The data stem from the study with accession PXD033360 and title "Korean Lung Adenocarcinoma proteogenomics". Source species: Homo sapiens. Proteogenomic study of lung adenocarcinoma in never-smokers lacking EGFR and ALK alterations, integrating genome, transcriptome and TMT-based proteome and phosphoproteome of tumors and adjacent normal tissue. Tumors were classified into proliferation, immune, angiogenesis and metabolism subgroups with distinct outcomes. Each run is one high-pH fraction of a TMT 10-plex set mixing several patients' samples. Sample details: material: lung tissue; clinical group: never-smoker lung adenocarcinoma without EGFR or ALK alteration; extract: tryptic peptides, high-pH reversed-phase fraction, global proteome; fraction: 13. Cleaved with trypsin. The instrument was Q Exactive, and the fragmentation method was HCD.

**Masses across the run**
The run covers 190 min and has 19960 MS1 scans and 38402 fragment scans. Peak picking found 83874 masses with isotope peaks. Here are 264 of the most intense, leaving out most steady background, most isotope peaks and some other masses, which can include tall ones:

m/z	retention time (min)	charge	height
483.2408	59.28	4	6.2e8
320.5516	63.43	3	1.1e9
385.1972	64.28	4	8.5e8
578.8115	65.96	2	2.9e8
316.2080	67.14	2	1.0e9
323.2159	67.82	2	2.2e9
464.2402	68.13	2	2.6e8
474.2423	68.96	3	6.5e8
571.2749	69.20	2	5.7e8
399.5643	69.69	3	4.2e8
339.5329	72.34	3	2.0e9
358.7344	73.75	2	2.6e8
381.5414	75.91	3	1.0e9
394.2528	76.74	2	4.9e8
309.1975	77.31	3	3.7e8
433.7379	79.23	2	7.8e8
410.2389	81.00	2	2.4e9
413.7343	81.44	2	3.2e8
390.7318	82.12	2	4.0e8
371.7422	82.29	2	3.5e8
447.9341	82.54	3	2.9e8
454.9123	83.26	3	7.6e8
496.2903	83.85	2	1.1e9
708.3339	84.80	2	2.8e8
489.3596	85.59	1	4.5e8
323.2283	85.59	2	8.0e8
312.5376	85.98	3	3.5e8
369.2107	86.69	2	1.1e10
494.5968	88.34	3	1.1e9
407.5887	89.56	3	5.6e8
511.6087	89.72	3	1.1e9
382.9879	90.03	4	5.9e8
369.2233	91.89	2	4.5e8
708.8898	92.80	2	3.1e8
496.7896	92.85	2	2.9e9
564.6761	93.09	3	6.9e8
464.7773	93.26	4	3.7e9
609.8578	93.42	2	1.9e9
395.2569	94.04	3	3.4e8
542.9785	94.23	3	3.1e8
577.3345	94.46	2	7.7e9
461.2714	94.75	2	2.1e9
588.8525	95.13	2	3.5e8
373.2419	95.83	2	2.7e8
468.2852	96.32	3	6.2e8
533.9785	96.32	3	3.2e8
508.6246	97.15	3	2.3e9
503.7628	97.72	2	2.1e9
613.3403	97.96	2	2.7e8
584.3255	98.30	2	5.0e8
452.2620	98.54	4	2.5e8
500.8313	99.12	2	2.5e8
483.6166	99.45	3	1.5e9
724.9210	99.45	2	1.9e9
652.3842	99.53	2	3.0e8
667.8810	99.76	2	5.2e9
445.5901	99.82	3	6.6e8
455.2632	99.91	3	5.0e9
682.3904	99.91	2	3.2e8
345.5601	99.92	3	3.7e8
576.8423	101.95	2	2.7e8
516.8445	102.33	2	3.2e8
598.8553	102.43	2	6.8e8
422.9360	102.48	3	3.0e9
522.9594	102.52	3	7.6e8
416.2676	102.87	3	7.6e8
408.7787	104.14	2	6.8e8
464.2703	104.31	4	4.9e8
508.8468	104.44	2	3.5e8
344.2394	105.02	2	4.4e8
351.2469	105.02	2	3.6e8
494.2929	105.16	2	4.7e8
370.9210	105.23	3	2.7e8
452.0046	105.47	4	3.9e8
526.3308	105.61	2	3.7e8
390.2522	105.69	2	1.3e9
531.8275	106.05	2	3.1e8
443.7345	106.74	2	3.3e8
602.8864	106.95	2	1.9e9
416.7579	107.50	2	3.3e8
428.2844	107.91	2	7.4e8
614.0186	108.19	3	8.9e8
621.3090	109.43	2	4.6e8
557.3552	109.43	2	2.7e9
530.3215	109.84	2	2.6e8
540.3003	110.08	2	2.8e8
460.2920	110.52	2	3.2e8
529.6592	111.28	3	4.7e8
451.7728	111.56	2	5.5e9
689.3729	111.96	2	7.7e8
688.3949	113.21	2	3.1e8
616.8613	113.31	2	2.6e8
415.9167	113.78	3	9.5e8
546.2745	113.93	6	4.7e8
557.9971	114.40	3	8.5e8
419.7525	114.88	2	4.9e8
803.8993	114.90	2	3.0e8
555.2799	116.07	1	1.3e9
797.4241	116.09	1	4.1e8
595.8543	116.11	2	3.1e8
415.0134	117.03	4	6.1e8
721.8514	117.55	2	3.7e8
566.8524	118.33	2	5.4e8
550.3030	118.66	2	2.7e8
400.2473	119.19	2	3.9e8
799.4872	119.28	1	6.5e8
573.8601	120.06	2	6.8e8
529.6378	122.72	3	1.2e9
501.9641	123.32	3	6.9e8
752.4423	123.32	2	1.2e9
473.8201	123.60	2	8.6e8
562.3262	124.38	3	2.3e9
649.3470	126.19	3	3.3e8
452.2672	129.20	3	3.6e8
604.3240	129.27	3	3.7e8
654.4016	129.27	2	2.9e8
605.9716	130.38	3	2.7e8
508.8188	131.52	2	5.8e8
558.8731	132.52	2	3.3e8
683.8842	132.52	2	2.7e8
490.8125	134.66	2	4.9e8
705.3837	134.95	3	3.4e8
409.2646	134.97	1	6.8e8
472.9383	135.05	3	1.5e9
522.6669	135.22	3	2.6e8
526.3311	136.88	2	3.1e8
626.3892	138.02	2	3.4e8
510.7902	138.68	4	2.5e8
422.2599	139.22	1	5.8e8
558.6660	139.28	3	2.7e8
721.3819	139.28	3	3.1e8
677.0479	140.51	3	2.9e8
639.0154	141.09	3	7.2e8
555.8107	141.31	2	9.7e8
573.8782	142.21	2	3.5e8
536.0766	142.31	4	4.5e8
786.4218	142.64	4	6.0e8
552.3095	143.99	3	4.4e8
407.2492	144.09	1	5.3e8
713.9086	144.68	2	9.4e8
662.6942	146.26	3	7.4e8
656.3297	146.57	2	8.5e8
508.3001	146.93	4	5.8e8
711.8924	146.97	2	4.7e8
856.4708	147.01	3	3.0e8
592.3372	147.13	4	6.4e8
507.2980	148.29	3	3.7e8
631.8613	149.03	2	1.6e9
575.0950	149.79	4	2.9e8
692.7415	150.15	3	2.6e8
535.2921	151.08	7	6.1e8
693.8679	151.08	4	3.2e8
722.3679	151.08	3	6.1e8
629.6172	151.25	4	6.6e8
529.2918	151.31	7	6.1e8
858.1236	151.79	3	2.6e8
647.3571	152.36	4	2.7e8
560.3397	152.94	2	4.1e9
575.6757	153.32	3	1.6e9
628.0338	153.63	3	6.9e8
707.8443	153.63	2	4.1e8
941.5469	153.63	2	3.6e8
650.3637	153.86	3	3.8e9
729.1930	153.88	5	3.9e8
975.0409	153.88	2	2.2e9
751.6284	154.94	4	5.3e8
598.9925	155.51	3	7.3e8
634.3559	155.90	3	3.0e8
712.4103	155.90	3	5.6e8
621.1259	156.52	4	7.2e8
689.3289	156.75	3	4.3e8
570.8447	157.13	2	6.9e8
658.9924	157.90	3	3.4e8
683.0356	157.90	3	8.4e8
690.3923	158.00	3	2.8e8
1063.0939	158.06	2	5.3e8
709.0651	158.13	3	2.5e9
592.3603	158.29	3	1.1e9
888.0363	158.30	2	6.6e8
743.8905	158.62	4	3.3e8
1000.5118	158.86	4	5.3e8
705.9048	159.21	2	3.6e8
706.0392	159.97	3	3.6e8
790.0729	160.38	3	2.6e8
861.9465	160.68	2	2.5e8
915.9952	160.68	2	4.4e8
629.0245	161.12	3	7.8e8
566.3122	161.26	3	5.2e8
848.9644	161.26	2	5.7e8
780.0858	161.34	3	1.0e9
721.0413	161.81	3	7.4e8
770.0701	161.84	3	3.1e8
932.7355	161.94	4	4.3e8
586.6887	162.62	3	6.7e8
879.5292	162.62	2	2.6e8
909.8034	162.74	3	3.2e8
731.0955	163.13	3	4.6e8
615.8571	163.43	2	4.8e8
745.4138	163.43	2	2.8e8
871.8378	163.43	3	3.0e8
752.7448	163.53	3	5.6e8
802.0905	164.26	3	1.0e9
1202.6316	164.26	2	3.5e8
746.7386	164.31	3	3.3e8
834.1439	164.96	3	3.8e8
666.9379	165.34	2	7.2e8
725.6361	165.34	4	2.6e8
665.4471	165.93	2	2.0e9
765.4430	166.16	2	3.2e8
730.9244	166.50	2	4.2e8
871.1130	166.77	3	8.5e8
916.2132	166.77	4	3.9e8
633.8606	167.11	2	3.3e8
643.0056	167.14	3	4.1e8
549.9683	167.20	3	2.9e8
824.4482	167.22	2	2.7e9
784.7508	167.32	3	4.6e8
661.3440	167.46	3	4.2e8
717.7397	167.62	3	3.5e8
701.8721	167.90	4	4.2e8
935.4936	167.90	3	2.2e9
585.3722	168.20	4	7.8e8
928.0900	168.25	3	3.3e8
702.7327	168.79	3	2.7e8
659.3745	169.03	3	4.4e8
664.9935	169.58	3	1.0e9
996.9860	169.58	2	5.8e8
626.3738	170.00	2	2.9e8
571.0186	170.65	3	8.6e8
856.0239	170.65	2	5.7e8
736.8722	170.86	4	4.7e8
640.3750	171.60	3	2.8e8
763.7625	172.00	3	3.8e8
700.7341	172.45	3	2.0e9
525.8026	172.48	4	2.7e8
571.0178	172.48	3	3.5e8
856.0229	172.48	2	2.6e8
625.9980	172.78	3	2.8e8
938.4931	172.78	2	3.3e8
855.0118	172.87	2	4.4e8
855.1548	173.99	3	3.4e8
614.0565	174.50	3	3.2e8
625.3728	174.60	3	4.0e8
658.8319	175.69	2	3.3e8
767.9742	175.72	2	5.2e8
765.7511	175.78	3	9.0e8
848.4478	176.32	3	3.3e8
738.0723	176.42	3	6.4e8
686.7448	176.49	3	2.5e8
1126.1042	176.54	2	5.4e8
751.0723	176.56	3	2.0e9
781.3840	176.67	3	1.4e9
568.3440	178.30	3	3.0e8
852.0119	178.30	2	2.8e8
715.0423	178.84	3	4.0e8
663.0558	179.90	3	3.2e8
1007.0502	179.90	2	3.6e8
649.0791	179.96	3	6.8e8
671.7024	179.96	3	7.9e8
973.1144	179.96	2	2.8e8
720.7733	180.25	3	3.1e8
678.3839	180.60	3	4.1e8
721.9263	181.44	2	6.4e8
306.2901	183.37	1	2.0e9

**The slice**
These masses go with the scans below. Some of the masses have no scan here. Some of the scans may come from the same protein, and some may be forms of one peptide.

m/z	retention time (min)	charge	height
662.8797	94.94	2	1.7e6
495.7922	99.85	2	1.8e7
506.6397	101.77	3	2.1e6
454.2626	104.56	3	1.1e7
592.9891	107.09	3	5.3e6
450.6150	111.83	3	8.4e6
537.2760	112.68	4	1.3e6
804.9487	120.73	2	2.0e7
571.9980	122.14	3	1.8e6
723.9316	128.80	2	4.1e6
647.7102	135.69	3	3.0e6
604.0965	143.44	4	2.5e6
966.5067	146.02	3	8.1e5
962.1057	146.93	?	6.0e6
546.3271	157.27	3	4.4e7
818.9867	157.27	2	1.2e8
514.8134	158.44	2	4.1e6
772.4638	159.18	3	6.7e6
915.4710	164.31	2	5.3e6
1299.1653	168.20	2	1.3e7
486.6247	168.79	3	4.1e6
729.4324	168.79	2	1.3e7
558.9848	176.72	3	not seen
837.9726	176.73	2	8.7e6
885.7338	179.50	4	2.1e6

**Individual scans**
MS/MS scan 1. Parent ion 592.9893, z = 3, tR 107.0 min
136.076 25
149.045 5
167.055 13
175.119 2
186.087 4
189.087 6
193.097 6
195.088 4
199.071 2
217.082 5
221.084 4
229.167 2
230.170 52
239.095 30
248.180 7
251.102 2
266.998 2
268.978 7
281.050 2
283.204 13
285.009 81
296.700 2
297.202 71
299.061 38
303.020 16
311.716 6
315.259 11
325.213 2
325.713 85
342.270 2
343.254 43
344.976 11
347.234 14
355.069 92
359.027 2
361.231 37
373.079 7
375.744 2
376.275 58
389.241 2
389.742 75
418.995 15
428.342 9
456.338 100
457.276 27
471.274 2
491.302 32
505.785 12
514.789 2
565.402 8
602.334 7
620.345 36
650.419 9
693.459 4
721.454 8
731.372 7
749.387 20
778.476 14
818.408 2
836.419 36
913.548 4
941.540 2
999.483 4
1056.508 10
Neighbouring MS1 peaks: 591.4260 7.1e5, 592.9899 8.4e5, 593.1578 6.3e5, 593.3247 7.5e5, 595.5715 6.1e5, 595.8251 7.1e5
Proposed peptides:
* (+229.16)-IIHGAGYSEEDK(+229.16): 0.99
Source protein: Guanine nucleotide-binding protein subunit alpha-11 (GNA11, P29992)
Fragment assignments: y1 (376.275); y2 (491.302); y3 (620.345); y4 (749.387); y5 (836.419); y6 (999.483); y7 (1056.508); b1 (343.254); b2 (456.338); b3^2 (297.202); b4 (650.419); b4^2 (325.713); b5 (721.454); b5^2 (361.231); b6 (778.476); b6^2 (389.742); b7 (941.540); b7^2 (471.274); b8^2 (514.789); y3-H2O (602.334); y4-H2O (731.372); y5-H2O (818.408); b8-H2O^2 (505.785); a1 (315.259); a2 (428.342); a3 (565.402); a5 (693.459); a7 (913.548); internal GAG (186.087); internal SE-CO (189.087); internal HG (195.088); internal SE-H2O (199.071); internal SE (217.082); internal YS (251.102); immonium Y (136.076); whole tag (230.170)

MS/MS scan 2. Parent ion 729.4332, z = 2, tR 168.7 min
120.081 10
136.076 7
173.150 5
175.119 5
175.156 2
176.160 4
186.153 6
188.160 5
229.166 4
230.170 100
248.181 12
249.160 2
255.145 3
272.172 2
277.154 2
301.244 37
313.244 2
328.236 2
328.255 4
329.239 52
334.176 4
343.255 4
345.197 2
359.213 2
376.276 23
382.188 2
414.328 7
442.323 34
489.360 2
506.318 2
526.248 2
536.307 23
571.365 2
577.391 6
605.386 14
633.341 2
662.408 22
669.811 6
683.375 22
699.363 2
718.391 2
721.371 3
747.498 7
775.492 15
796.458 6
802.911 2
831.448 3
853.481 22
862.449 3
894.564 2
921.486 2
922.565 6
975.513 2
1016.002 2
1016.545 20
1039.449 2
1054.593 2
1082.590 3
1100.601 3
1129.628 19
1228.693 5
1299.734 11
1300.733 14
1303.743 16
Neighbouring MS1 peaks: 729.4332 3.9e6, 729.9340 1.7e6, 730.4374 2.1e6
Proposed peptides:
* (+229.16)-VLYGLFC(+57.02)K(+229.16): 0.99
Source protein: Gamma-parvin (PARVG, Q9HBI0)
Fragment assignments: y1 (376.276); y2 (536.307); y3 (683.375); y4 (796.458); y5 (853.481); y6 (1016.545); y7 (1129.628); b1 (329.239); b2 (442.323); b3 (605.386); b4 (662.408); b5 (775.492); b6 (922.565); b7 (1082.590); a1 (301.244); a2 (414.328); a3 (577.391); a5 (747.498); a6 (894.564); a7 (1054.593); internal LY-CO (249.160); internal LY (277.154); internal LYG (334.176); immonium F (120.081); immonium Y (136.076); whole tag (230.170)

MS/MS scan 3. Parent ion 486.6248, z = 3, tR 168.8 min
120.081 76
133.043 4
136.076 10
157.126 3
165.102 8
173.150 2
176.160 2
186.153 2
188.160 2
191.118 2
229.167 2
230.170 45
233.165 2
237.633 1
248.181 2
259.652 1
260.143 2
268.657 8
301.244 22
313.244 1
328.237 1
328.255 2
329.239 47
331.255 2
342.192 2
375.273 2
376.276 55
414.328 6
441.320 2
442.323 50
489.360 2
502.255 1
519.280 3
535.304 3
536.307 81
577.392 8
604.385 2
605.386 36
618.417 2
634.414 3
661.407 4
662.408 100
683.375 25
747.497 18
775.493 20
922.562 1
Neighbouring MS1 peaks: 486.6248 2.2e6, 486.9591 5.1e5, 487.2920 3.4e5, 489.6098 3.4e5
The same neutral mass as scan 2, in a different charge state and at about the same time. Shared peaks include scan 2's b2, b3, b4, b5, b6, y1, y2 and y3.
Proposed peptides:
* (+229.16)-VLYGLFC(+57.02)K(+229.16): 0.99
Source protein: Gamma-parvin (PARVG, Q9HBI0)
Fragment assignments: y1 (376.276); y2 (536.307); y2^2 (268.657); y3 (683.375); y3^2 (342.192); b1 (329.239); b2 (442.323); b3 (605.386); b4 (662.408); b5 (775.493); b6 (922.562); y2-NH3 (519.280); y2-NH3^2 (260.143); a1 (301.244); a2 (414.328); a3 (577.392); a4 (634.414); a5 (747.497); immonium F (120.081); immonium C(cam) (133.043); immonium Y (136.076); whole tag (230.170)

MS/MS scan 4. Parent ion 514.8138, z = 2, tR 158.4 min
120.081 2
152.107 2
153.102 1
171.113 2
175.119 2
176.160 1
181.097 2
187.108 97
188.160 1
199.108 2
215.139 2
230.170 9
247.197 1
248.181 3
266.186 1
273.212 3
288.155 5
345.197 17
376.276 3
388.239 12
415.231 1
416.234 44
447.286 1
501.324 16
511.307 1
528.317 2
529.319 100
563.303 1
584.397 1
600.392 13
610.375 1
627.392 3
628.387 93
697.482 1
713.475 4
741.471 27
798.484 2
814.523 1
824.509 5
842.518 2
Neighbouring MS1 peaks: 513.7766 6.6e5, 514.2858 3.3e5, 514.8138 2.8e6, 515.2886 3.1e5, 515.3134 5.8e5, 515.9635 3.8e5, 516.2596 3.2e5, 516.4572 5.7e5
Proposed peptides:
* (+229.16)-DALVLTPA: 0.99
Source protein: BPI fold-containing family B member 1 (BPIFB1, Q8TDL5)
Fragment assignments: y2 (187.108); y3 (288.155); b1 (345.197); b2 (416.234); b3 (529.319); b4 (628.387); b5 (741.471); b6 (842.518); b3-H2O (511.307); b4-H2O (610.375); b6-H2O (824.509); a2 (388.239); a3 (501.324); a4 (600.392); a5 (713.475); a6 (814.523); internal TP-CO (171.113); internal TP-H2O (181.097); internal TP (199.108); internal LT (215.139); whole tag (230.170)

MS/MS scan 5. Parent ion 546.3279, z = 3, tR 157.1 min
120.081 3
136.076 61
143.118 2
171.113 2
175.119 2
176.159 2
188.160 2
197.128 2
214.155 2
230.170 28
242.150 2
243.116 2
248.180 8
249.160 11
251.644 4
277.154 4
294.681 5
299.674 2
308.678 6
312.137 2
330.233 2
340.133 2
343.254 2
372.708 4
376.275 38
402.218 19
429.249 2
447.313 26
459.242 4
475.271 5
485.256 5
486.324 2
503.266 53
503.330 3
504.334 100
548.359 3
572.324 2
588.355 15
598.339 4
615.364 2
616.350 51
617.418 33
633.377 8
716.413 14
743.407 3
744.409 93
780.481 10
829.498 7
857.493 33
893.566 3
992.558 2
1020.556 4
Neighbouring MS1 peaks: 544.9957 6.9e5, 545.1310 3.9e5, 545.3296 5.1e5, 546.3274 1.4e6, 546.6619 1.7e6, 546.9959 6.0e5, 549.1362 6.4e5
Proposed peptides:
* (+229.16)-GDTIQLYLGAK(+229.16): 0.99
Source protein: BPI fold-containing family B member 1 (BPIFB1, Q8TDL5)
Fragment assignments: y1 (376.275); y2 (447.313); y3 (504.334); y4 (617.418); y5 (780.481); y6 (893.566); b2 (402.218); b3 (503.266); b4 (616.350); b5 (744.409); b6 (857.493); b7 (1020.556); y3-H2O (486.324); b3-H2O (485.256); b4-H2O (598.339); a3 (475.271); a4 (588.355); a5 (716.413); a6 (829.498); a7 (992.558); internal LG-CO (143.118); internal LG (171.113); internal IQ-CO (214.155); internal IQ (242.150); internal LY-CO (249.160); internal LY (277.154); immonium Y (136.076); whole tag (230.170)

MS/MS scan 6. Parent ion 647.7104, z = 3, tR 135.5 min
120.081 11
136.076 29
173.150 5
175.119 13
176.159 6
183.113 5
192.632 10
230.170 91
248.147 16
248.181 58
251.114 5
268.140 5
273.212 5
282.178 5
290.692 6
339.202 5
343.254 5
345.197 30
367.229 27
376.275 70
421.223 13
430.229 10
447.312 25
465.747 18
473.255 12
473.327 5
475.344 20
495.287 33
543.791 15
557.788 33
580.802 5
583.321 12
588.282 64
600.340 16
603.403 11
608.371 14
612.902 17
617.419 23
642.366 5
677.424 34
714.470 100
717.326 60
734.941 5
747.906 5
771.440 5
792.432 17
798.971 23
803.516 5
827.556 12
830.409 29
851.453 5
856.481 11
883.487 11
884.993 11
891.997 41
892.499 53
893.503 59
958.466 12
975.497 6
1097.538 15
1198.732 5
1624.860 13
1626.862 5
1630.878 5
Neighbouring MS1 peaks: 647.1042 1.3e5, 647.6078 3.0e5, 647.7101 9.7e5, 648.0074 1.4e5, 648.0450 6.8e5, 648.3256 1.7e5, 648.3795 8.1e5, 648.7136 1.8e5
Proposed peptides:
* (+229.16)-DQDEIQRLPGLAK(+229.16): 0.99
Source protein: Lysosomal protective protein (CTSA, P10619)
Fragment assignments: y1 (376.275); y2 (447.312); y4 (617.419); y5 (714.470); y6 (827.556); y9^2 (612.902); y10^2 (677.424); y11^2 (734.941); y12^2 (798.971); b1 (345.197); b2 (473.255); b3 (588.282); b4 (717.326); b5 (830.409); b6 (958.466); b7^2 (557.788); b11^2 (747.906); b7-NH3 (1097.538); internal PGLA (339.202); whole tag (230.170)

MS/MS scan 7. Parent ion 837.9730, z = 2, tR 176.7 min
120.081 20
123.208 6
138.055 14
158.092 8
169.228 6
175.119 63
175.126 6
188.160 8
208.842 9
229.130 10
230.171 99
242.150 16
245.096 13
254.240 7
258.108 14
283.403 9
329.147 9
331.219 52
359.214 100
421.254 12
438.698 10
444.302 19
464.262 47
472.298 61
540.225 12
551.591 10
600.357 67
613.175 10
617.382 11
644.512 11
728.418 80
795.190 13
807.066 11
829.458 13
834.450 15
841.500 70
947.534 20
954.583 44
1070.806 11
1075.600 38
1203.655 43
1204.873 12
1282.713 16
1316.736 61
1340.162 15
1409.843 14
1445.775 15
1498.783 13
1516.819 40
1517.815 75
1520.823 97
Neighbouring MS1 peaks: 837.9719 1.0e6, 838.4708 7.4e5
Proposed peptides:
* (+229.16)-ELQQLLQEAFAR: 0.99
Source protein: Meiosis regulator and mRNA stability factor 1 (MARF1, Q9Y4F3)
Fragment assignments: y1 (175.119); y4 (464.262); y7 (834.450); y8 (947.534); y9 (1075.600); y10 (1203.655); y11 (1316.736); b1 (359.214); b2 (472.298); b3 (600.357); b4 (728.418); b5 (841.500); b6 (954.583); b9 (1282.713); y1-NH3 (158.092); y2-NH3 (229.130); a1 (331.219); a2 (444.302); precursor-NH3^2 (829.458); internal LQ (242.150); internal QE (258.108); internal QEA (329.147); immonium F (120.081); whole tag (230.171)

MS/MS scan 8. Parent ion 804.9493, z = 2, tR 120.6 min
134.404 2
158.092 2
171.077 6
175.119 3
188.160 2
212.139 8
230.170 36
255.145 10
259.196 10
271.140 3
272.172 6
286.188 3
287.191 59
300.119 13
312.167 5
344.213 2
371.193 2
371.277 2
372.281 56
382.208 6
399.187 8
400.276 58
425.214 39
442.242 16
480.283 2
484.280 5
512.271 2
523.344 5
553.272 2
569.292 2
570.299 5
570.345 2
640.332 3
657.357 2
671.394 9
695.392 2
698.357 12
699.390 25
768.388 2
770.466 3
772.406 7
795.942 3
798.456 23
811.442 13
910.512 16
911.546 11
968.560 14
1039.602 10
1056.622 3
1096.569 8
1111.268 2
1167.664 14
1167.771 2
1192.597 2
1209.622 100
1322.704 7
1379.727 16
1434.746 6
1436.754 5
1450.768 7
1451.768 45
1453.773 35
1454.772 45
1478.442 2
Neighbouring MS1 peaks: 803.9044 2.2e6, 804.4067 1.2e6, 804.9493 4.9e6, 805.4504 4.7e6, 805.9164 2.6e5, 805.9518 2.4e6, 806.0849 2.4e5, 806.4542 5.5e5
Proposed peptides:
* (+229.16)-GLP(+15.99)GEVLGAQP(+15.99)GPR: 0.75
Source protein: Collagen alpha-2(IV) chain (COL4A2, P08572), if the peptide is right
Fragment assignments: y1 (175.119); y2 (272.172); y4 (442.242); y5 (570.299); y7 (698.357); y8 (811.442); y9 (910.512); y11 (1096.569); y12 (1209.622); y13 (1322.704); b1 (287.191); b2 (400.276); b4 (570.345); b5 (699.390); b6 (798.456); b7 (911.546); b8 (968.560); b9 (1039.602); b10 (1167.664); y1-NH3 (158.092); y2-NH3 (255.145); y3-NH3 (312.167); y4-NH3 (425.214); y5-NH3 (553.272); y12-NH3 (1192.597); a1 (259.196); a2 (372.281); a5 (671.394); a6 (770.466); precursor-H2O^2 (795.942); internal P(+15.99)G (171.077); internal P(+15.99)GE (300.119); internal P(+15.99)GEV (399.187); internal P(+15.99)GEVL (512.271); internal P(+15.99)GEVLG (569.292); whole tag (230.170)

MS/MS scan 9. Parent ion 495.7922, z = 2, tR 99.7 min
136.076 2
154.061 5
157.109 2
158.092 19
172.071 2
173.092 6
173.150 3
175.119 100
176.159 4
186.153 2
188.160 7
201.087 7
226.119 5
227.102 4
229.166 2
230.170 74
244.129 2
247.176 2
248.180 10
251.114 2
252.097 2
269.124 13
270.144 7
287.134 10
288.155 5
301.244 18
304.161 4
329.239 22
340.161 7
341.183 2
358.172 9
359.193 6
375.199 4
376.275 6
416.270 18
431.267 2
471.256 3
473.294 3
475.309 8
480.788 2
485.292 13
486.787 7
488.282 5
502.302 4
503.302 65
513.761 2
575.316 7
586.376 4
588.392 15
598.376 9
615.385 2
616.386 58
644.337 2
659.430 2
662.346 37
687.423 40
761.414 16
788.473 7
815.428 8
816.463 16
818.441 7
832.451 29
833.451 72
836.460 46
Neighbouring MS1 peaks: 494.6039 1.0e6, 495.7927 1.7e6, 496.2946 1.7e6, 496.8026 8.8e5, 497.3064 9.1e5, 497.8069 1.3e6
Proposed peptides:
* (+229.16)-VSSLAER: 0.99
Source protein: Actin-binding protein WASF2 (WASF2, Q9Y6W5) (or a close relative)
Fragment assignments: y1 (175.119); y2 (304.161); y3 (375.199); y4 (488.282); y5 (575.316); y6 (662.346); b1 (329.239); b2 (416.270); b3 (503.302); b4 (616.386); b5 (687.423); b6 (816.463); y1-H2O (157.109); y1-NH3 (158.092); y2-NH3 (287.134); y3-NH3 (358.172); y4-NH3 (471.256); y6-H2O (644.337); b3-H2O (485.292); b4-H2O (598.376); a1 (301.244); a3 (475.309); a4 (588.392); a5 (659.430); a6 (788.473); precursor-H2O^2 (486.787); internal AE-CO (173.092); internal AE (201.087); internal SSL-H2O (270.144); internal SSL (288.155); internal SSLA (359.193); whole tag (230.170)

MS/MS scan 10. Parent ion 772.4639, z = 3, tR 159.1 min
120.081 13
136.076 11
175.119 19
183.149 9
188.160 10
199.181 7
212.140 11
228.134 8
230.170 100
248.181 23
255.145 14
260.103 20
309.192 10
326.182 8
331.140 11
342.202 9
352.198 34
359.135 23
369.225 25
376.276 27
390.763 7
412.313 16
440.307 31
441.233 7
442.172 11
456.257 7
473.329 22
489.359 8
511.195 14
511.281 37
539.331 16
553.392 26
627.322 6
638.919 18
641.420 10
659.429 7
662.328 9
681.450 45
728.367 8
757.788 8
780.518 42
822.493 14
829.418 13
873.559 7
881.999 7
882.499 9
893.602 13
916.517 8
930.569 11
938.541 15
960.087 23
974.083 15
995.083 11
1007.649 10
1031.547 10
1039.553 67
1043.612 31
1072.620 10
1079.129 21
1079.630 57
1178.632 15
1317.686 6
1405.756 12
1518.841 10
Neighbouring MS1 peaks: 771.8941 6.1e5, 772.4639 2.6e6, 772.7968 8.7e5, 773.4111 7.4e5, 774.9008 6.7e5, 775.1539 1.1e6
Proposed peptides:
* (+229.16)-PILQVINIRPITTGNSPPR: 0.99
Source protein: Replication protein A 70 kDa DNA-binding subunit (RPA1, P27694)
Fragment assignments: y1 (175.119); y3 (369.225); y4 (456.257); y6 (627.322); y7 (728.367); y8 (829.418); y10 (1039.553); y16^2 (881.999); y17^2 (938.541); y18^2 (995.083); b2 (440.307); b3 (553.392); b4 (681.450); b5 (780.518); b6 (893.602); b7 (1007.649); b9^2 (638.919); b15^2 (930.569); b16^2 (974.083); y2-NH3 (255.145); y3-NH3 (352.198); y10-H2O^2 (511.281); y11-NH3 (1178.632); y13-NH3 (1405.756); y14-NH3 (1518.841); a2 (412.313); internal QV (228.134); whole tag (230.170); y16^2+i (882.499)

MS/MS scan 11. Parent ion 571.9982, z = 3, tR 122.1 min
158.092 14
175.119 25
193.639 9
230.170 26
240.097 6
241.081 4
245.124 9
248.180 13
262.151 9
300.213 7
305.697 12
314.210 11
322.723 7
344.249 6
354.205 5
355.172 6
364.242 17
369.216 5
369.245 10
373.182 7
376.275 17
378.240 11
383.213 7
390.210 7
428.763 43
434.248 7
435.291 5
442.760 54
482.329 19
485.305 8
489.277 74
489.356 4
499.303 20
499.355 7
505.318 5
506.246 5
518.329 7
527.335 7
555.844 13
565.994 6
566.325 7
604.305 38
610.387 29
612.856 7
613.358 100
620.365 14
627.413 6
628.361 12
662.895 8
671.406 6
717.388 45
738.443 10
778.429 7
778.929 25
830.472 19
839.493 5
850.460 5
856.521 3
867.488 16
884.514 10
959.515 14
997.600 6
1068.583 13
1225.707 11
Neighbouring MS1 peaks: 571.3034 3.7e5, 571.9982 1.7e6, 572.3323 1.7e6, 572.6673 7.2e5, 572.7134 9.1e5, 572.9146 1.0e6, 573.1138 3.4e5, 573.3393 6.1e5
Proposed peptides:
* (+229.16)-RLQQEILDVQSR: 0.99
Source protein: Advillin (AVIL, O75366)
Fragment assignments: y1 (175.119); y2 (262.151); y3 (390.210); y4 (489.277); y5 (604.305); y6 (717.388); y7 (830.472); y8 (959.515); b1^2 (193.639); b2 (499.355); b3 (627.413); b3^2 (314.210); b4^2 (378.240); b5 (884.514); b5^2 (442.760); b6 (997.600); b6^2 (499.303); b7^2 (555.844); b8 (1225.707); b8^2 (613.358); b9^2 (662.895); y1-NH3 (158.092); y2-NH3 (245.124); y3-NH3 (373.182); b2-NH3 (482.329); b3-NH3 (610.387); b3-NH3^2 (305.697); b4-NH3 (738.443); b5-NH3 (867.488); b5-NH3^2 (434.248); a5 (856.521); precursor-H2O^3 (565.994); precursor-NH3^3 (566.325); whole tag (230.170)

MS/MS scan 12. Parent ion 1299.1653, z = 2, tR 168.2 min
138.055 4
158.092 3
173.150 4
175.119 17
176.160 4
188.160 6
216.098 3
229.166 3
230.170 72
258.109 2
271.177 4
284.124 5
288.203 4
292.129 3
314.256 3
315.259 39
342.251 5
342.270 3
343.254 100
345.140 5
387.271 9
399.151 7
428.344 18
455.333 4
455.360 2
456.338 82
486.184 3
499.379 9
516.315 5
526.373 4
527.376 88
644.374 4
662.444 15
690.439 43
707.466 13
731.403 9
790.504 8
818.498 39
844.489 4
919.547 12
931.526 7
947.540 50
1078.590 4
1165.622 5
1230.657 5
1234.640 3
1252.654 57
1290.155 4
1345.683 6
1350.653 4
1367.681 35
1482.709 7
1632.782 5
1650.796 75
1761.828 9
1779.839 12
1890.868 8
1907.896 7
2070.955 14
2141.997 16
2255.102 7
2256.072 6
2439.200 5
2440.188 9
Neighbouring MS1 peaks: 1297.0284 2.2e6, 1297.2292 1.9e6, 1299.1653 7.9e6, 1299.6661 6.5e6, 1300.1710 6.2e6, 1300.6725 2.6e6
Proposed peptides:
* (+229.16)-LIAYQEPADDSSFSLSQEVLR: 0.99
Source protein: Stimulator of interferon genes protein (STING1, Q86WV6)
Fragment assignments: y1 (175.119); y2 (288.203); y3 (387.271); y4 (516.315); y5 (644.374); y6 (731.403); y7 (844.489); y8 (931.526); y9 (1078.590); y10 (1165.622); y11 (1252.654); y12 (1367.681); y13 (1482.709); y15 (1650.796); y16 (1779.839); y17 (1907.896); y18 (2070.955); y19 (2141.997); y20 (2255.102); b1 (343.254); b2 (456.338); b3 (527.376); b4 (690.439); b5 (818.498); b6 (947.540); b9 (1230.657); b10 (1345.683); y1-NH3 (158.092); y2-NH3 (271.177); y11-H2O (1234.640); y12-NH3 (1350.653); y15-H2O (1632.782); y16-H2O (1761.828); y17-NH3 (1890.868); a1 (315.259); a2 (428.344); a3 (499.379); a4 (662.444); a5 (790.504); a6 (919.547); precursor-H2O^2 (1290.155); internal SQ (216.098); internal QE (258.109); internal PAD (284.124); internal YQ (292.129); internal SQE (345.140); internal PADD (399.151); internal PADDS (486.184); whole tag (230.170)

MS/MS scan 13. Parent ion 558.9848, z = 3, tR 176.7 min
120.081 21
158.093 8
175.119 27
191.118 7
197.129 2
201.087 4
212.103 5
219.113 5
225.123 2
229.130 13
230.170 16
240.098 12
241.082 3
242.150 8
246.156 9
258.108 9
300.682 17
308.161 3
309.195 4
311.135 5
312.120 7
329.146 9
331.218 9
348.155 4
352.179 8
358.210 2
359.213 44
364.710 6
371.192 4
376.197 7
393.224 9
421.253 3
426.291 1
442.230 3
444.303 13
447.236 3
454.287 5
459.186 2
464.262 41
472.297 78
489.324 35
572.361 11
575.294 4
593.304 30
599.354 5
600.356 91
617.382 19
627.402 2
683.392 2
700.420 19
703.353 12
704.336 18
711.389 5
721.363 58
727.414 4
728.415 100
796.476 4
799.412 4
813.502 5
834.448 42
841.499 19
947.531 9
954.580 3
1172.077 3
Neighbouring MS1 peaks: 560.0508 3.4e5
Same neutral mass as scan 7, at another charge and at about the same time. The peaks in common include scan 7's b3, b4, b5, b6, y1, y4, y7 and y8.
Proposed peptides:
* (+229.16)-ELQQLLQEAFAR: 0.99
Source protein: Meiosis regulator and mRNA stability factor 1 (MARF1, Q9Y4F3)
Fragment assignments: y1 (175.119); y2 (246.156); y3 (393.224); y4 (464.262); y5 (593.304); y6 (721.363); y7 (834.448); y8 (947.531); b1 (359.213); b2 (472.297); b3 (600.356); b4 (728.415); b5 (841.499); b6 (954.580); y1-NH3 (158.093); y2-NH3 (229.130); y3-NH3 (376.197); y4-NH3 (447.236); y5-H2O (575.294); y6-H2O (703.353); y6-NH3 (704.336); y6-H2O^2 (352.179); b2-H2O (454.287); b4-NH3 (711.389); a1 (331.218); a2 (444.303); a3 (572.361); a4 (700.420); a5 (813.502); internal AF-CO (191.118); internal EA (201.087); internal AF (219.113); internal QE-H2O (240.098); internal LQ (242.150); internal QE (258.108); internal QEA-H2O (311.135); internal QEA (329.146); internal EAF (348.155); internal LQE (371.192); internal LQEA (442.230); immonium F (120.081); whole tag (230.170)

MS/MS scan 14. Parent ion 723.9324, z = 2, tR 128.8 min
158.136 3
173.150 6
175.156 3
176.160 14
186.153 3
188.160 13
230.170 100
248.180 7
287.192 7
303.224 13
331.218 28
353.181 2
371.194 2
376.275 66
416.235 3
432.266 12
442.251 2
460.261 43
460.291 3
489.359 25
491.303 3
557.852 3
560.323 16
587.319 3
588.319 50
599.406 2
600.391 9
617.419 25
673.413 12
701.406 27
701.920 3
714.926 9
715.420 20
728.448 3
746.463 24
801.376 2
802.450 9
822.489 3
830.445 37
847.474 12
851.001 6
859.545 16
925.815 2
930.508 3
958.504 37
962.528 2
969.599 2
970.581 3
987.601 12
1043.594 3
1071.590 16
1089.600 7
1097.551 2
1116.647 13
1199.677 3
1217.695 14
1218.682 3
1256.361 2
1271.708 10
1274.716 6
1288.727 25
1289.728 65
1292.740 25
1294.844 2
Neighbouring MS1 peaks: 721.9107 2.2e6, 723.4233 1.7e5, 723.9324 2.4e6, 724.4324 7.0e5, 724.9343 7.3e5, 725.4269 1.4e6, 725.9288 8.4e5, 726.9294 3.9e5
Proposed peptides:
* (+229.16)-TEQLEQLK(+229.16): 0.99
Source protein: Calcium-binding and coiled-coil domain-containing protein 2 (CALCOCO2, Q13137)
Fragment assignments: y1 (376.275); y2 (489.359); y3 (617.419); y4 (746.463); y5 (859.545); y6 (987.601); y7 (1116.647); b1 (331.218); b2 (460.261); b3 (588.319); b4 (701.406); b5 (830.445); b6 (958.504); b7 (1071.590); y3-H2O (599.406); y3-NH3 (600.391); y4-H2O (728.448); y6-H2O (969.599); y6-NH3 (970.581); b2-H2O (442.251); a1 (303.224); a2 (432.266); a3 (560.323); a4 (673.413); a5 (802.450); a6 (930.508); a7 (1043.594); precursor-H2O^2 (714.926); precursor-NH3^2 (715.420); internal EQL-H2O (353.181); internal EQL (371.194); whole tag (230.170)

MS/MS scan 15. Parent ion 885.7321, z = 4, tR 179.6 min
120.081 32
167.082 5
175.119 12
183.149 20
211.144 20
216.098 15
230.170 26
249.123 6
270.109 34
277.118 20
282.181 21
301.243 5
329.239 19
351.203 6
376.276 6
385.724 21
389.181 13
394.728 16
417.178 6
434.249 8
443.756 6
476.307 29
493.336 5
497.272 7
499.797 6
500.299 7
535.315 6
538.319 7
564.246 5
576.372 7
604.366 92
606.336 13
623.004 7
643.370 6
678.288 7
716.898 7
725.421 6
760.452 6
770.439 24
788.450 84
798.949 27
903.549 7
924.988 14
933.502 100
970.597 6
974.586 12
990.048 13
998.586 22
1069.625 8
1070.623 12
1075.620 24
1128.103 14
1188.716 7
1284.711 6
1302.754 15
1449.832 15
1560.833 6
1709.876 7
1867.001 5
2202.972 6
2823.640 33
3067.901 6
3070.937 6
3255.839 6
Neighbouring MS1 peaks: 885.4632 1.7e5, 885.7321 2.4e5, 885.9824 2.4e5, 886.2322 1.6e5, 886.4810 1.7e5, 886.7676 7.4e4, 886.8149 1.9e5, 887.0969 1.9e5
Proposed peptides:
* (+229.16)-VFQPSPLASQFELPGDFFNLTAEEIK(+229.16)R via the M+1 peak: 0.99
Source protein: UBX domain-containing protein 6 (UBXN6, Q9BZV1)
Fragment assignments: y1 (175.119); y5 (903.549); y6 (974.586); y7 (1075.620); y7^2 (538.319); y8 (1188.716); y9 (1302.754); y10 (1449.832); y10^2 (725.421); y11^2 (798.949); y14^2 (933.502); y15^2 (990.048); y17^2 (1128.103); b1 (329.239); b2 (476.307); b3 (604.366); b5 (788.450); b7 (998.586); b8 (1069.625); b10 (1284.711); b12 (1560.833); y5-NH3^2 (443.756); y9-NH3^2 (643.370); y10-NH3^2 (716.898); y14-NH3^2 (924.988); b5-H2O (770.439); a1 (301.243); a3 (576.372); a5 (760.452); a7 (970.597); internal PL-CO (183.149); internal PL (211.144); internal SQ (216.098); internal FE-CO (249.123); internal PGD (270.109); internal FE (277.118); internal PLA (282.181); internal PGDF (417.178); internal PLASQ (497.272); internal PGDFF (564.246); internal PGDFFN (678.288); immonium F (120.081); whole tag (230.170); b8+i (1070.623)

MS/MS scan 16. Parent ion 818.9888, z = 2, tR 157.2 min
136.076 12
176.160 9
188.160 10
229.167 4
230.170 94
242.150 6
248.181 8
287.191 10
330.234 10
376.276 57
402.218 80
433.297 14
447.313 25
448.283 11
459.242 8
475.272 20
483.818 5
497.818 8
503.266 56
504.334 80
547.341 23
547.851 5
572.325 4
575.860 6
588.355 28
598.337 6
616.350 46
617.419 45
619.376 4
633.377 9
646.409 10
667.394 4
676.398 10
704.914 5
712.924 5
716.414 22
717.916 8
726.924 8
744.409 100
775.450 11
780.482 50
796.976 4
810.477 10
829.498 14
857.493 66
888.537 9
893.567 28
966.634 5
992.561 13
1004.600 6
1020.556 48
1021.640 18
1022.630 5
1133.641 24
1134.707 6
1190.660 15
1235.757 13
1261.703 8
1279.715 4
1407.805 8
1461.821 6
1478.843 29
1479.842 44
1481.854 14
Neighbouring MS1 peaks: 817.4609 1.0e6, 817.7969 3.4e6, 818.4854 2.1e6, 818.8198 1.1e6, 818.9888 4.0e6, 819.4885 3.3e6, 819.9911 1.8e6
The same neutral mass as scan 5, in a different charge state and at about the same time. Shared peaks include scan 5's b6, b7, y1, y2, y3, y4, y5 and y6.
Proposed peptides:
* (+229.16)-GDTIQLYLGAK(+229.16): 0.99
Source protein: BPI fold-containing family B member 1 (BPIFB1, Q8TDL5)
Fragment assignments: y1 (376.276); y2 (447.313); y3 (504.334); y4 (617.419); y5 (780.482); y6 (893.567); y8 (1134.707); y9 (1235.757); b1 (287.191); b2 (402.218); b3 (503.266); b4 (616.350); b5 (744.409); b6 (857.493); b7 (1020.556); b8 (1133.641); b9 (1190.660); b10 (1261.703); y7-NH3 (1004.600); b4-H2O (598.337); a3 (475.272); a4 (588.355); a5 (716.414); a6 (829.498); a7 (992.561); precursor-NH3^2 (810.477); internal IQ (242.150); immonium Y (136.076); whole tag (230.170)

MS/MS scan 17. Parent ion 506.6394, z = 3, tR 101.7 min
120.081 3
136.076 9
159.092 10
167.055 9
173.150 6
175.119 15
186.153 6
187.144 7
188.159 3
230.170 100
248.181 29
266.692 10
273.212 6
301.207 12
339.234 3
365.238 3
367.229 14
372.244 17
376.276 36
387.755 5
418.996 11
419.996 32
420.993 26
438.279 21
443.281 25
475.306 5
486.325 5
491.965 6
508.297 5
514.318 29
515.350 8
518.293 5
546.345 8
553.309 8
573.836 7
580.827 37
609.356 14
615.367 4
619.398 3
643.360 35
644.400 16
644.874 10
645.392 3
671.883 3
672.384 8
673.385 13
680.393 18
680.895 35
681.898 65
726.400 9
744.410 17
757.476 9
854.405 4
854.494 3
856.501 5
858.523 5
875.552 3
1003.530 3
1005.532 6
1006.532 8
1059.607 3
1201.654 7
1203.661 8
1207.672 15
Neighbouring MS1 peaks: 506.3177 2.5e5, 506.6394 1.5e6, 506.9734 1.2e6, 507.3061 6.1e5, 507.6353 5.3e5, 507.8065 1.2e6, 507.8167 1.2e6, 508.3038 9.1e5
Proposed peptides:
* (+229.16)-AAAAETLERK(+229.16): 0.99
Source protein: Bone morphogenetic protein 3 (BMP3, P12645)
Fragment assignments: y1 (376.276); y2^2 (266.692); y4^2 (387.755); y5 (875.552); y5^2 (438.279); y8^2 (573.836); y9^2 (609.356); b1 (301.207); b2 (372.244); b3 (443.281); b4 (514.318); b5 (643.360); b6 (744.410); y2-NH3 (515.350); y4-NH3 (757.476); y5-NH3 (858.523); b6-H2O (726.400); a1 (273.212); a4 (486.325); a5 (615.367); whole tag (230.170)

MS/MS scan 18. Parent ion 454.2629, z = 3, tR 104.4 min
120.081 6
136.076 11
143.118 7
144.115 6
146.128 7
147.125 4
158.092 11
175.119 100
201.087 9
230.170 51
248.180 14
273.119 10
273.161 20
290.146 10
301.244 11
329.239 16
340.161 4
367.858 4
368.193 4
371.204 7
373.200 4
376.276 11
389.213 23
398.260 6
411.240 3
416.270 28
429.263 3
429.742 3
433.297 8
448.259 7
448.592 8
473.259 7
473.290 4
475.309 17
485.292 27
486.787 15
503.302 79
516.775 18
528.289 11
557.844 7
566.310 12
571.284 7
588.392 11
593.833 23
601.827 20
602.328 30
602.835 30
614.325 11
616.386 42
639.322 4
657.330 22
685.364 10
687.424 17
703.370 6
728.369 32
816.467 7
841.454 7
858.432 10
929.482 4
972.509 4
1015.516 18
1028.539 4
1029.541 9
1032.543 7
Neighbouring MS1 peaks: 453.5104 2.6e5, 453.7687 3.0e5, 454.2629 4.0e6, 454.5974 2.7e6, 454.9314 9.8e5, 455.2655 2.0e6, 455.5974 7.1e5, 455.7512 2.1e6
Relative to scan 9, this peptide measures about 370.20 Da heavier. Recurring here: that scan's b1, b2, b3, b4, b5, b6 and y1. Moved by the same mass: scan 9's y6 to 1032.543 (y9 here).
Proposed peptides:
* (+229.16)-VSSLAERVDR: 0.99
Source protein: Actin-binding protein WASF2 (WASF2, Q9Y6W5)
Fragment assignments: y1 (175.119); y2 (290.146); y3 (389.213); y4^2 (273.161); y6^2 (373.200); y7^2 (429.742); y8^2 (473.259); y9 (1032.543); y9^2 (516.775); b1 (329.239); b2 (416.270); b3 (503.302); b4 (616.386); b5 (687.424); b6 (816.467); b7^2 (486.787); b9^2 (593.833); y1-NH3 (158.092); y2-NH3 (273.119); y3-H2O (371.204); y4-NH3 (528.289); y5-NH3 (657.330); y6-NH3 (728.369); y7-NH3 (841.454); y9-NH3 (1015.516); b2-H2O (398.260); b3-H2O (485.292); a1 (301.244); a3 (475.309); a4 (588.392); precursor-H2O^3 (448.259); precursor-NH3^3 (448.592); internal AE (201.087); whole tag (230.170)

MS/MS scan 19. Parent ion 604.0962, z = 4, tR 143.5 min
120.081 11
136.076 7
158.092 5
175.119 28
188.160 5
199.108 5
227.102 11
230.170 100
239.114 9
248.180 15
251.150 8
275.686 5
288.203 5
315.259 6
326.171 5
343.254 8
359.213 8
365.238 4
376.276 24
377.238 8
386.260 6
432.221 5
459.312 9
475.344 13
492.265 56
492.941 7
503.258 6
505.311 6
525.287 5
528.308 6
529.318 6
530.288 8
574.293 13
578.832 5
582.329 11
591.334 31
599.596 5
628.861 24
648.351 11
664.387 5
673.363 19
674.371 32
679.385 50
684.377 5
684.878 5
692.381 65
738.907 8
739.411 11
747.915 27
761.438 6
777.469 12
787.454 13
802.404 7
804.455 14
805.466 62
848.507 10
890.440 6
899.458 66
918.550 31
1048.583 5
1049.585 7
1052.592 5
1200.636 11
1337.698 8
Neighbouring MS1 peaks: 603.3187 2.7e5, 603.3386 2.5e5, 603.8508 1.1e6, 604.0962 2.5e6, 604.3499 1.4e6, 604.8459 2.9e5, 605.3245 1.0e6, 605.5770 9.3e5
Proposed peptides:
* (+229.16)-FDVTLLHTK(+229.16)PEVAAQER via the M+1 peak: 0.99
Source protein: Advillin (AVIL, O75366)
Fragment assignments: y1 (175.119); y3 (432.221); y4 (503.258); y5 (574.293); y6 (673.363); y7 (802.404); y8 (899.458); y9^2 (628.861); y10^2 (679.385); y11^2 (747.915); y12^2 (804.455); b1 (377.238); b2 (492.265); b3 (591.334); b4 (692.381); b5 (805.466); b6 (918.550); b7^2 (528.308); b8^2 (578.832); b9^3 (505.311); y1-NH3 (158.092); y11-H2O^2 (738.907); b4-H2O (674.371); b5-H2O (787.454); a4 (664.387); a5 (777.469); precursor-NH3^4 (599.596); internal PE-CO (199.108); internal PE (227.102); internal HT (239.114); internal LH (251.150); internal PEV (326.171); internal TK(+229.16) (459.312); immonium F (120.081); whole tag (230.170); y11-H2O^2+i (739.411)

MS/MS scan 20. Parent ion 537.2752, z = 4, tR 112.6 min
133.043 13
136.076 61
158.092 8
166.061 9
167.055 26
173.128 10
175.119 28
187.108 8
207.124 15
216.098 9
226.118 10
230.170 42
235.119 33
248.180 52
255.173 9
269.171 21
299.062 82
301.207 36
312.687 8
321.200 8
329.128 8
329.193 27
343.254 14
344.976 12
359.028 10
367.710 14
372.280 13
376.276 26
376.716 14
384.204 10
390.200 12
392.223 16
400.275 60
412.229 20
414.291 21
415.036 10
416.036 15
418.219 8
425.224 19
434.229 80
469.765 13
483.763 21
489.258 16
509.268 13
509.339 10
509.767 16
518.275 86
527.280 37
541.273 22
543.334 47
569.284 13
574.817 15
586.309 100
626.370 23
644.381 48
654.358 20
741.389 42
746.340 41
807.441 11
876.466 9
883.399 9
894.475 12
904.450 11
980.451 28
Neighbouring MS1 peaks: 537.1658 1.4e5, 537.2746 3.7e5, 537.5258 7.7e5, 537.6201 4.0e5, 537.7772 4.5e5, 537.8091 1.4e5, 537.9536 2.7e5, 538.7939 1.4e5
Proposed peptides:
* (+229.16)-AVHSQDVSIPHC(+57.02)PAGWR: 0.99
Source protein: Collagen alpha-2(IV) chain (COL4A2, P08572)
Fragment assignments: y1 (175.119); y3 (418.219); y4 (489.258); y5 (586.309); y6 (746.340); y7 (883.399); y8 (980.451); b1 (301.207); b2 (400.275); b3^2 (269.171); b4^2 (312.687); b5^2 (376.716); b6^2 (434.229); b7^2 (483.763); b8^2 (527.280); y1-NH3 (158.092); y5-NH3 (569.284); b5-H2O^2 (367.710); b6-H2O^2 (425.224); b8-H2O^2 (518.275); b9-H2O^2 (574.817); a2 (372.280); a3 (509.339); internal VS (187.108); internal PH-CO (207.124); internal SQ (216.098); internal PAG (226.118); internal PH (235.119); internal C(+57.02)PA (329.128); immonium C(cam) (133.043); whole tag (230.170)

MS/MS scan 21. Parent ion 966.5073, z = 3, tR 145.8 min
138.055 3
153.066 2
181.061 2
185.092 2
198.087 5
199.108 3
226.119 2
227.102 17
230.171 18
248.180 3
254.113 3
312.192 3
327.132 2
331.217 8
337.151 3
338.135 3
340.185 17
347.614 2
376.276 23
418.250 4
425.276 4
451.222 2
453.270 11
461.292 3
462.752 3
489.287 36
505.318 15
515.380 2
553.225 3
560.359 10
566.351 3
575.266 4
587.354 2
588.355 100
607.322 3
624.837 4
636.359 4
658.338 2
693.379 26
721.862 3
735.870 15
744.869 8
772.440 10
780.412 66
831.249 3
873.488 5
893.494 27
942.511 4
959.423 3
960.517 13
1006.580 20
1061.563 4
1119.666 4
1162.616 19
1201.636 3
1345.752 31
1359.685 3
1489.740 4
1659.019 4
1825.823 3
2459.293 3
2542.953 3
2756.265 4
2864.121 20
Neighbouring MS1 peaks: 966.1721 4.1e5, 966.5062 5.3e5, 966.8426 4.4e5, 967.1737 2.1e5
Proposed peptides:
* (+229.16)-TSAVPSTSTM(+15.99)SQEPELLISGMEK(+229.16): 0.90
Source protein: Stimulator of interferon genes protein (STING1, Q86WV6)
Fragment assignments: y1 (376.276); y2 (505.318); y3 (636.359); y4 (693.379); y5 (780.412); y6 (893.494); y7 (1006.580); y8 (1119.666); y10 (1345.752); b1 (331.217); b2 (418.250); b3 (489.287); b4 (588.355); b6 (772.440); b7 (873.488); b8 (960.517); b9 (1061.563); b8-H2O (942.511); a3 (461.292); a4 (560.359); internal PS (185.092); internal EP-CO (199.108); internal EP (227.102); internal PEL (340.185); internal PELL (453.270); internal PELLI (566.351); whole tag (230.171)

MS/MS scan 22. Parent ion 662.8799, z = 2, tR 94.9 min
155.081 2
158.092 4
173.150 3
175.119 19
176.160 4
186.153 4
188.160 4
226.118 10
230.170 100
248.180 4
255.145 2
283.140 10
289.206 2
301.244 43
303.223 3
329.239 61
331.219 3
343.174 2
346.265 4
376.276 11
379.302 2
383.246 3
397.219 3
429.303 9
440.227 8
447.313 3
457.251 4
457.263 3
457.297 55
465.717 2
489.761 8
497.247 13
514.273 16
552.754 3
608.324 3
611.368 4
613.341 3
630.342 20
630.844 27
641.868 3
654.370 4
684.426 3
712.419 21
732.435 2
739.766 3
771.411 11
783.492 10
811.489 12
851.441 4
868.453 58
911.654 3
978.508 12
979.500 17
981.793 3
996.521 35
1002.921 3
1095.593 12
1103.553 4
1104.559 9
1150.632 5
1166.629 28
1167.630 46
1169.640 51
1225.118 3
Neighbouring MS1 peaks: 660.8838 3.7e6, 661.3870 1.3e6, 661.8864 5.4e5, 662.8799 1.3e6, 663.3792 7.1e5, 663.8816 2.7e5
Proposed peptides:
* (+229.16)-VQPGTVGPQGR: 0.99
Source protein: Collagen alpha-2(IV) chain (COL4A2, P08572)
Fragment assignments: y1 (175.119); y4 (457.251); y5 (514.273); y6 (613.341); y8 (771.411); y10 (996.521); b1 (329.239); b2 (457.297); b4 (611.368); b5 (712.419); b6 (811.489); b10 (1150.632); y1-NH3 (158.092); y3-NH3 (343.174); y4-NH3 (440.227); y5-NH3 (497.247); y9-NH3 (851.441); y10-H2O (978.508); y10-NH3 (979.500); y10-H2O^2 (489.761); a1 (301.244); a2 (429.303); a5 (684.426); a6 (783.492); precursor-NH3^2 (654.370); internal PG (155.081); internal QP (226.118); internal QPG (283.140); whole tag (230.170)

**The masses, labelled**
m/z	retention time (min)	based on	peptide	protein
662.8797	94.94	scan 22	(+229.16)-VQPGTVGPQGR	COL4A2
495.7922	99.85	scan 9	(+229.16)-VSSLAER	WASF2 (or a close relative)
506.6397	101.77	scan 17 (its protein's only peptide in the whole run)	(+229.16)-AAAAETLERK(+229.16)	BMP3 (rests on one peptide)
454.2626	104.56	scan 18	(+229.16)-VSSLAERVDR	WASF2
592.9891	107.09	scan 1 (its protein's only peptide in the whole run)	(+229.16)-IIHGAGYSEEDK(+229.16)	GNA11 (rests on one peptide)
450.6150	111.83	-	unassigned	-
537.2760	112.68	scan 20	(+229.16)-AVHSQDVSIPHC(+57.02)PAGWR	COL4A2
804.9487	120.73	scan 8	(+229.16)-GLP(+15.99)GEVLGAQP(+15.99)GPR (uncertain)	COL4A2, if the peptide is right
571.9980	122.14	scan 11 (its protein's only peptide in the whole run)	(+229.16)-RLQQEILDVQSR	AVIL (rests on one peptide)
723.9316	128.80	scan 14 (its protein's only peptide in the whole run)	(+229.16)-TEQLEQLK(+229.16)	CALCOCO2 (rests on one peptide)
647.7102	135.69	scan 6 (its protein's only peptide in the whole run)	(+229.16)-DQDEIQRLPGLAK(+229.16)	CTSA (rests on one peptide)
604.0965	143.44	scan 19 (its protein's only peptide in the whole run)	(+229.16)-FDVTLLHTK(+229.16)PEVAAQER via the M+1 peak	AVIL (rests on one peptide)
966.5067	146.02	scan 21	(+229.16)-TSAVPSTSTM(+15.99)SQEPELLISGMEK(+229.16)	STING1
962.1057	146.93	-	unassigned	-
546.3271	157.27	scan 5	(+229.16)-GDTIQLYLGAK(+229.16)	BPIFB1
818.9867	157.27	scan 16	(+229.16)-GDTIQLYLGAK(+229.16)	BPIFB1
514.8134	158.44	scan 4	(+229.16)-DALVLTPA	BPIFB1
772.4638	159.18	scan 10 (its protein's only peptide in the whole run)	(+229.16)-PILQVINIRPITTGNSPPR	RPA1 (rests on one peptide)
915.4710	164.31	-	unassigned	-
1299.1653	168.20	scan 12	(+229.16)-LIAYQEPADDSSFSLSQEVLR	STING1
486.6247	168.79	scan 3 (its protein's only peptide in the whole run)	(+229.16)-VLYGLFC(+57.02)K(+229.16)	PARVG (rests on one peptide)
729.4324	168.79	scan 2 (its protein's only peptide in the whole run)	(+229.16)-VLYGLFC(+57.02)K(+229.16)	PARVG (rests on one peptide)
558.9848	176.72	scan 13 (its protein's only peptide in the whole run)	(+229.16)-ELQQLLQEAFAR	MARF1 (rests on one peptide)
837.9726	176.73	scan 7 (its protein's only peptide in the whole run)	(+229.16)-ELQQLLQEAFAR	MARF1 (rests on one peptide)
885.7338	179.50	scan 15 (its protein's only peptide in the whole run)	(+229.16)-VFQPSPLASQFELPGDFFNLTAEEIK(+229.16)R via the M+1 peak	UBXN6 (rests on one peptide)

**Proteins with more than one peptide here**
- Scans 4, 5 and 16: 2 peptides of BPI fold-containing family B member 1 (BPIFB1, Q8TDL5). These scans cover residues 241-251 and 466-473 of its 484 residues.
- Scans 9 and 18: 2 peptides of Actin-binding protein WASF2 (WASF2, Q9Y6W5). These scans cover residues 65-74 of its 498 residues. 1 of the peptides could also come from a close relative.
- Scans 11 and 19: 2 peptides of Advillin (AVIL, O75366). These scans cover residues 372-388 and 606-617 of its 819 residues.
- Scans 12 and 21: 2 peptides of Stimulator of interferon genes protein (STING1, Q86WV6). These scans cover residues 311-331 and 348-370 of its 379 residues.
- Scans 20 and 22: 2 peptides of Collagen alpha-2(IV) chain (COL4A2, P08572). These scans cover residues 1399-1409 and 1601-1617 of its 1712 residues. Scan 8 may belong here too.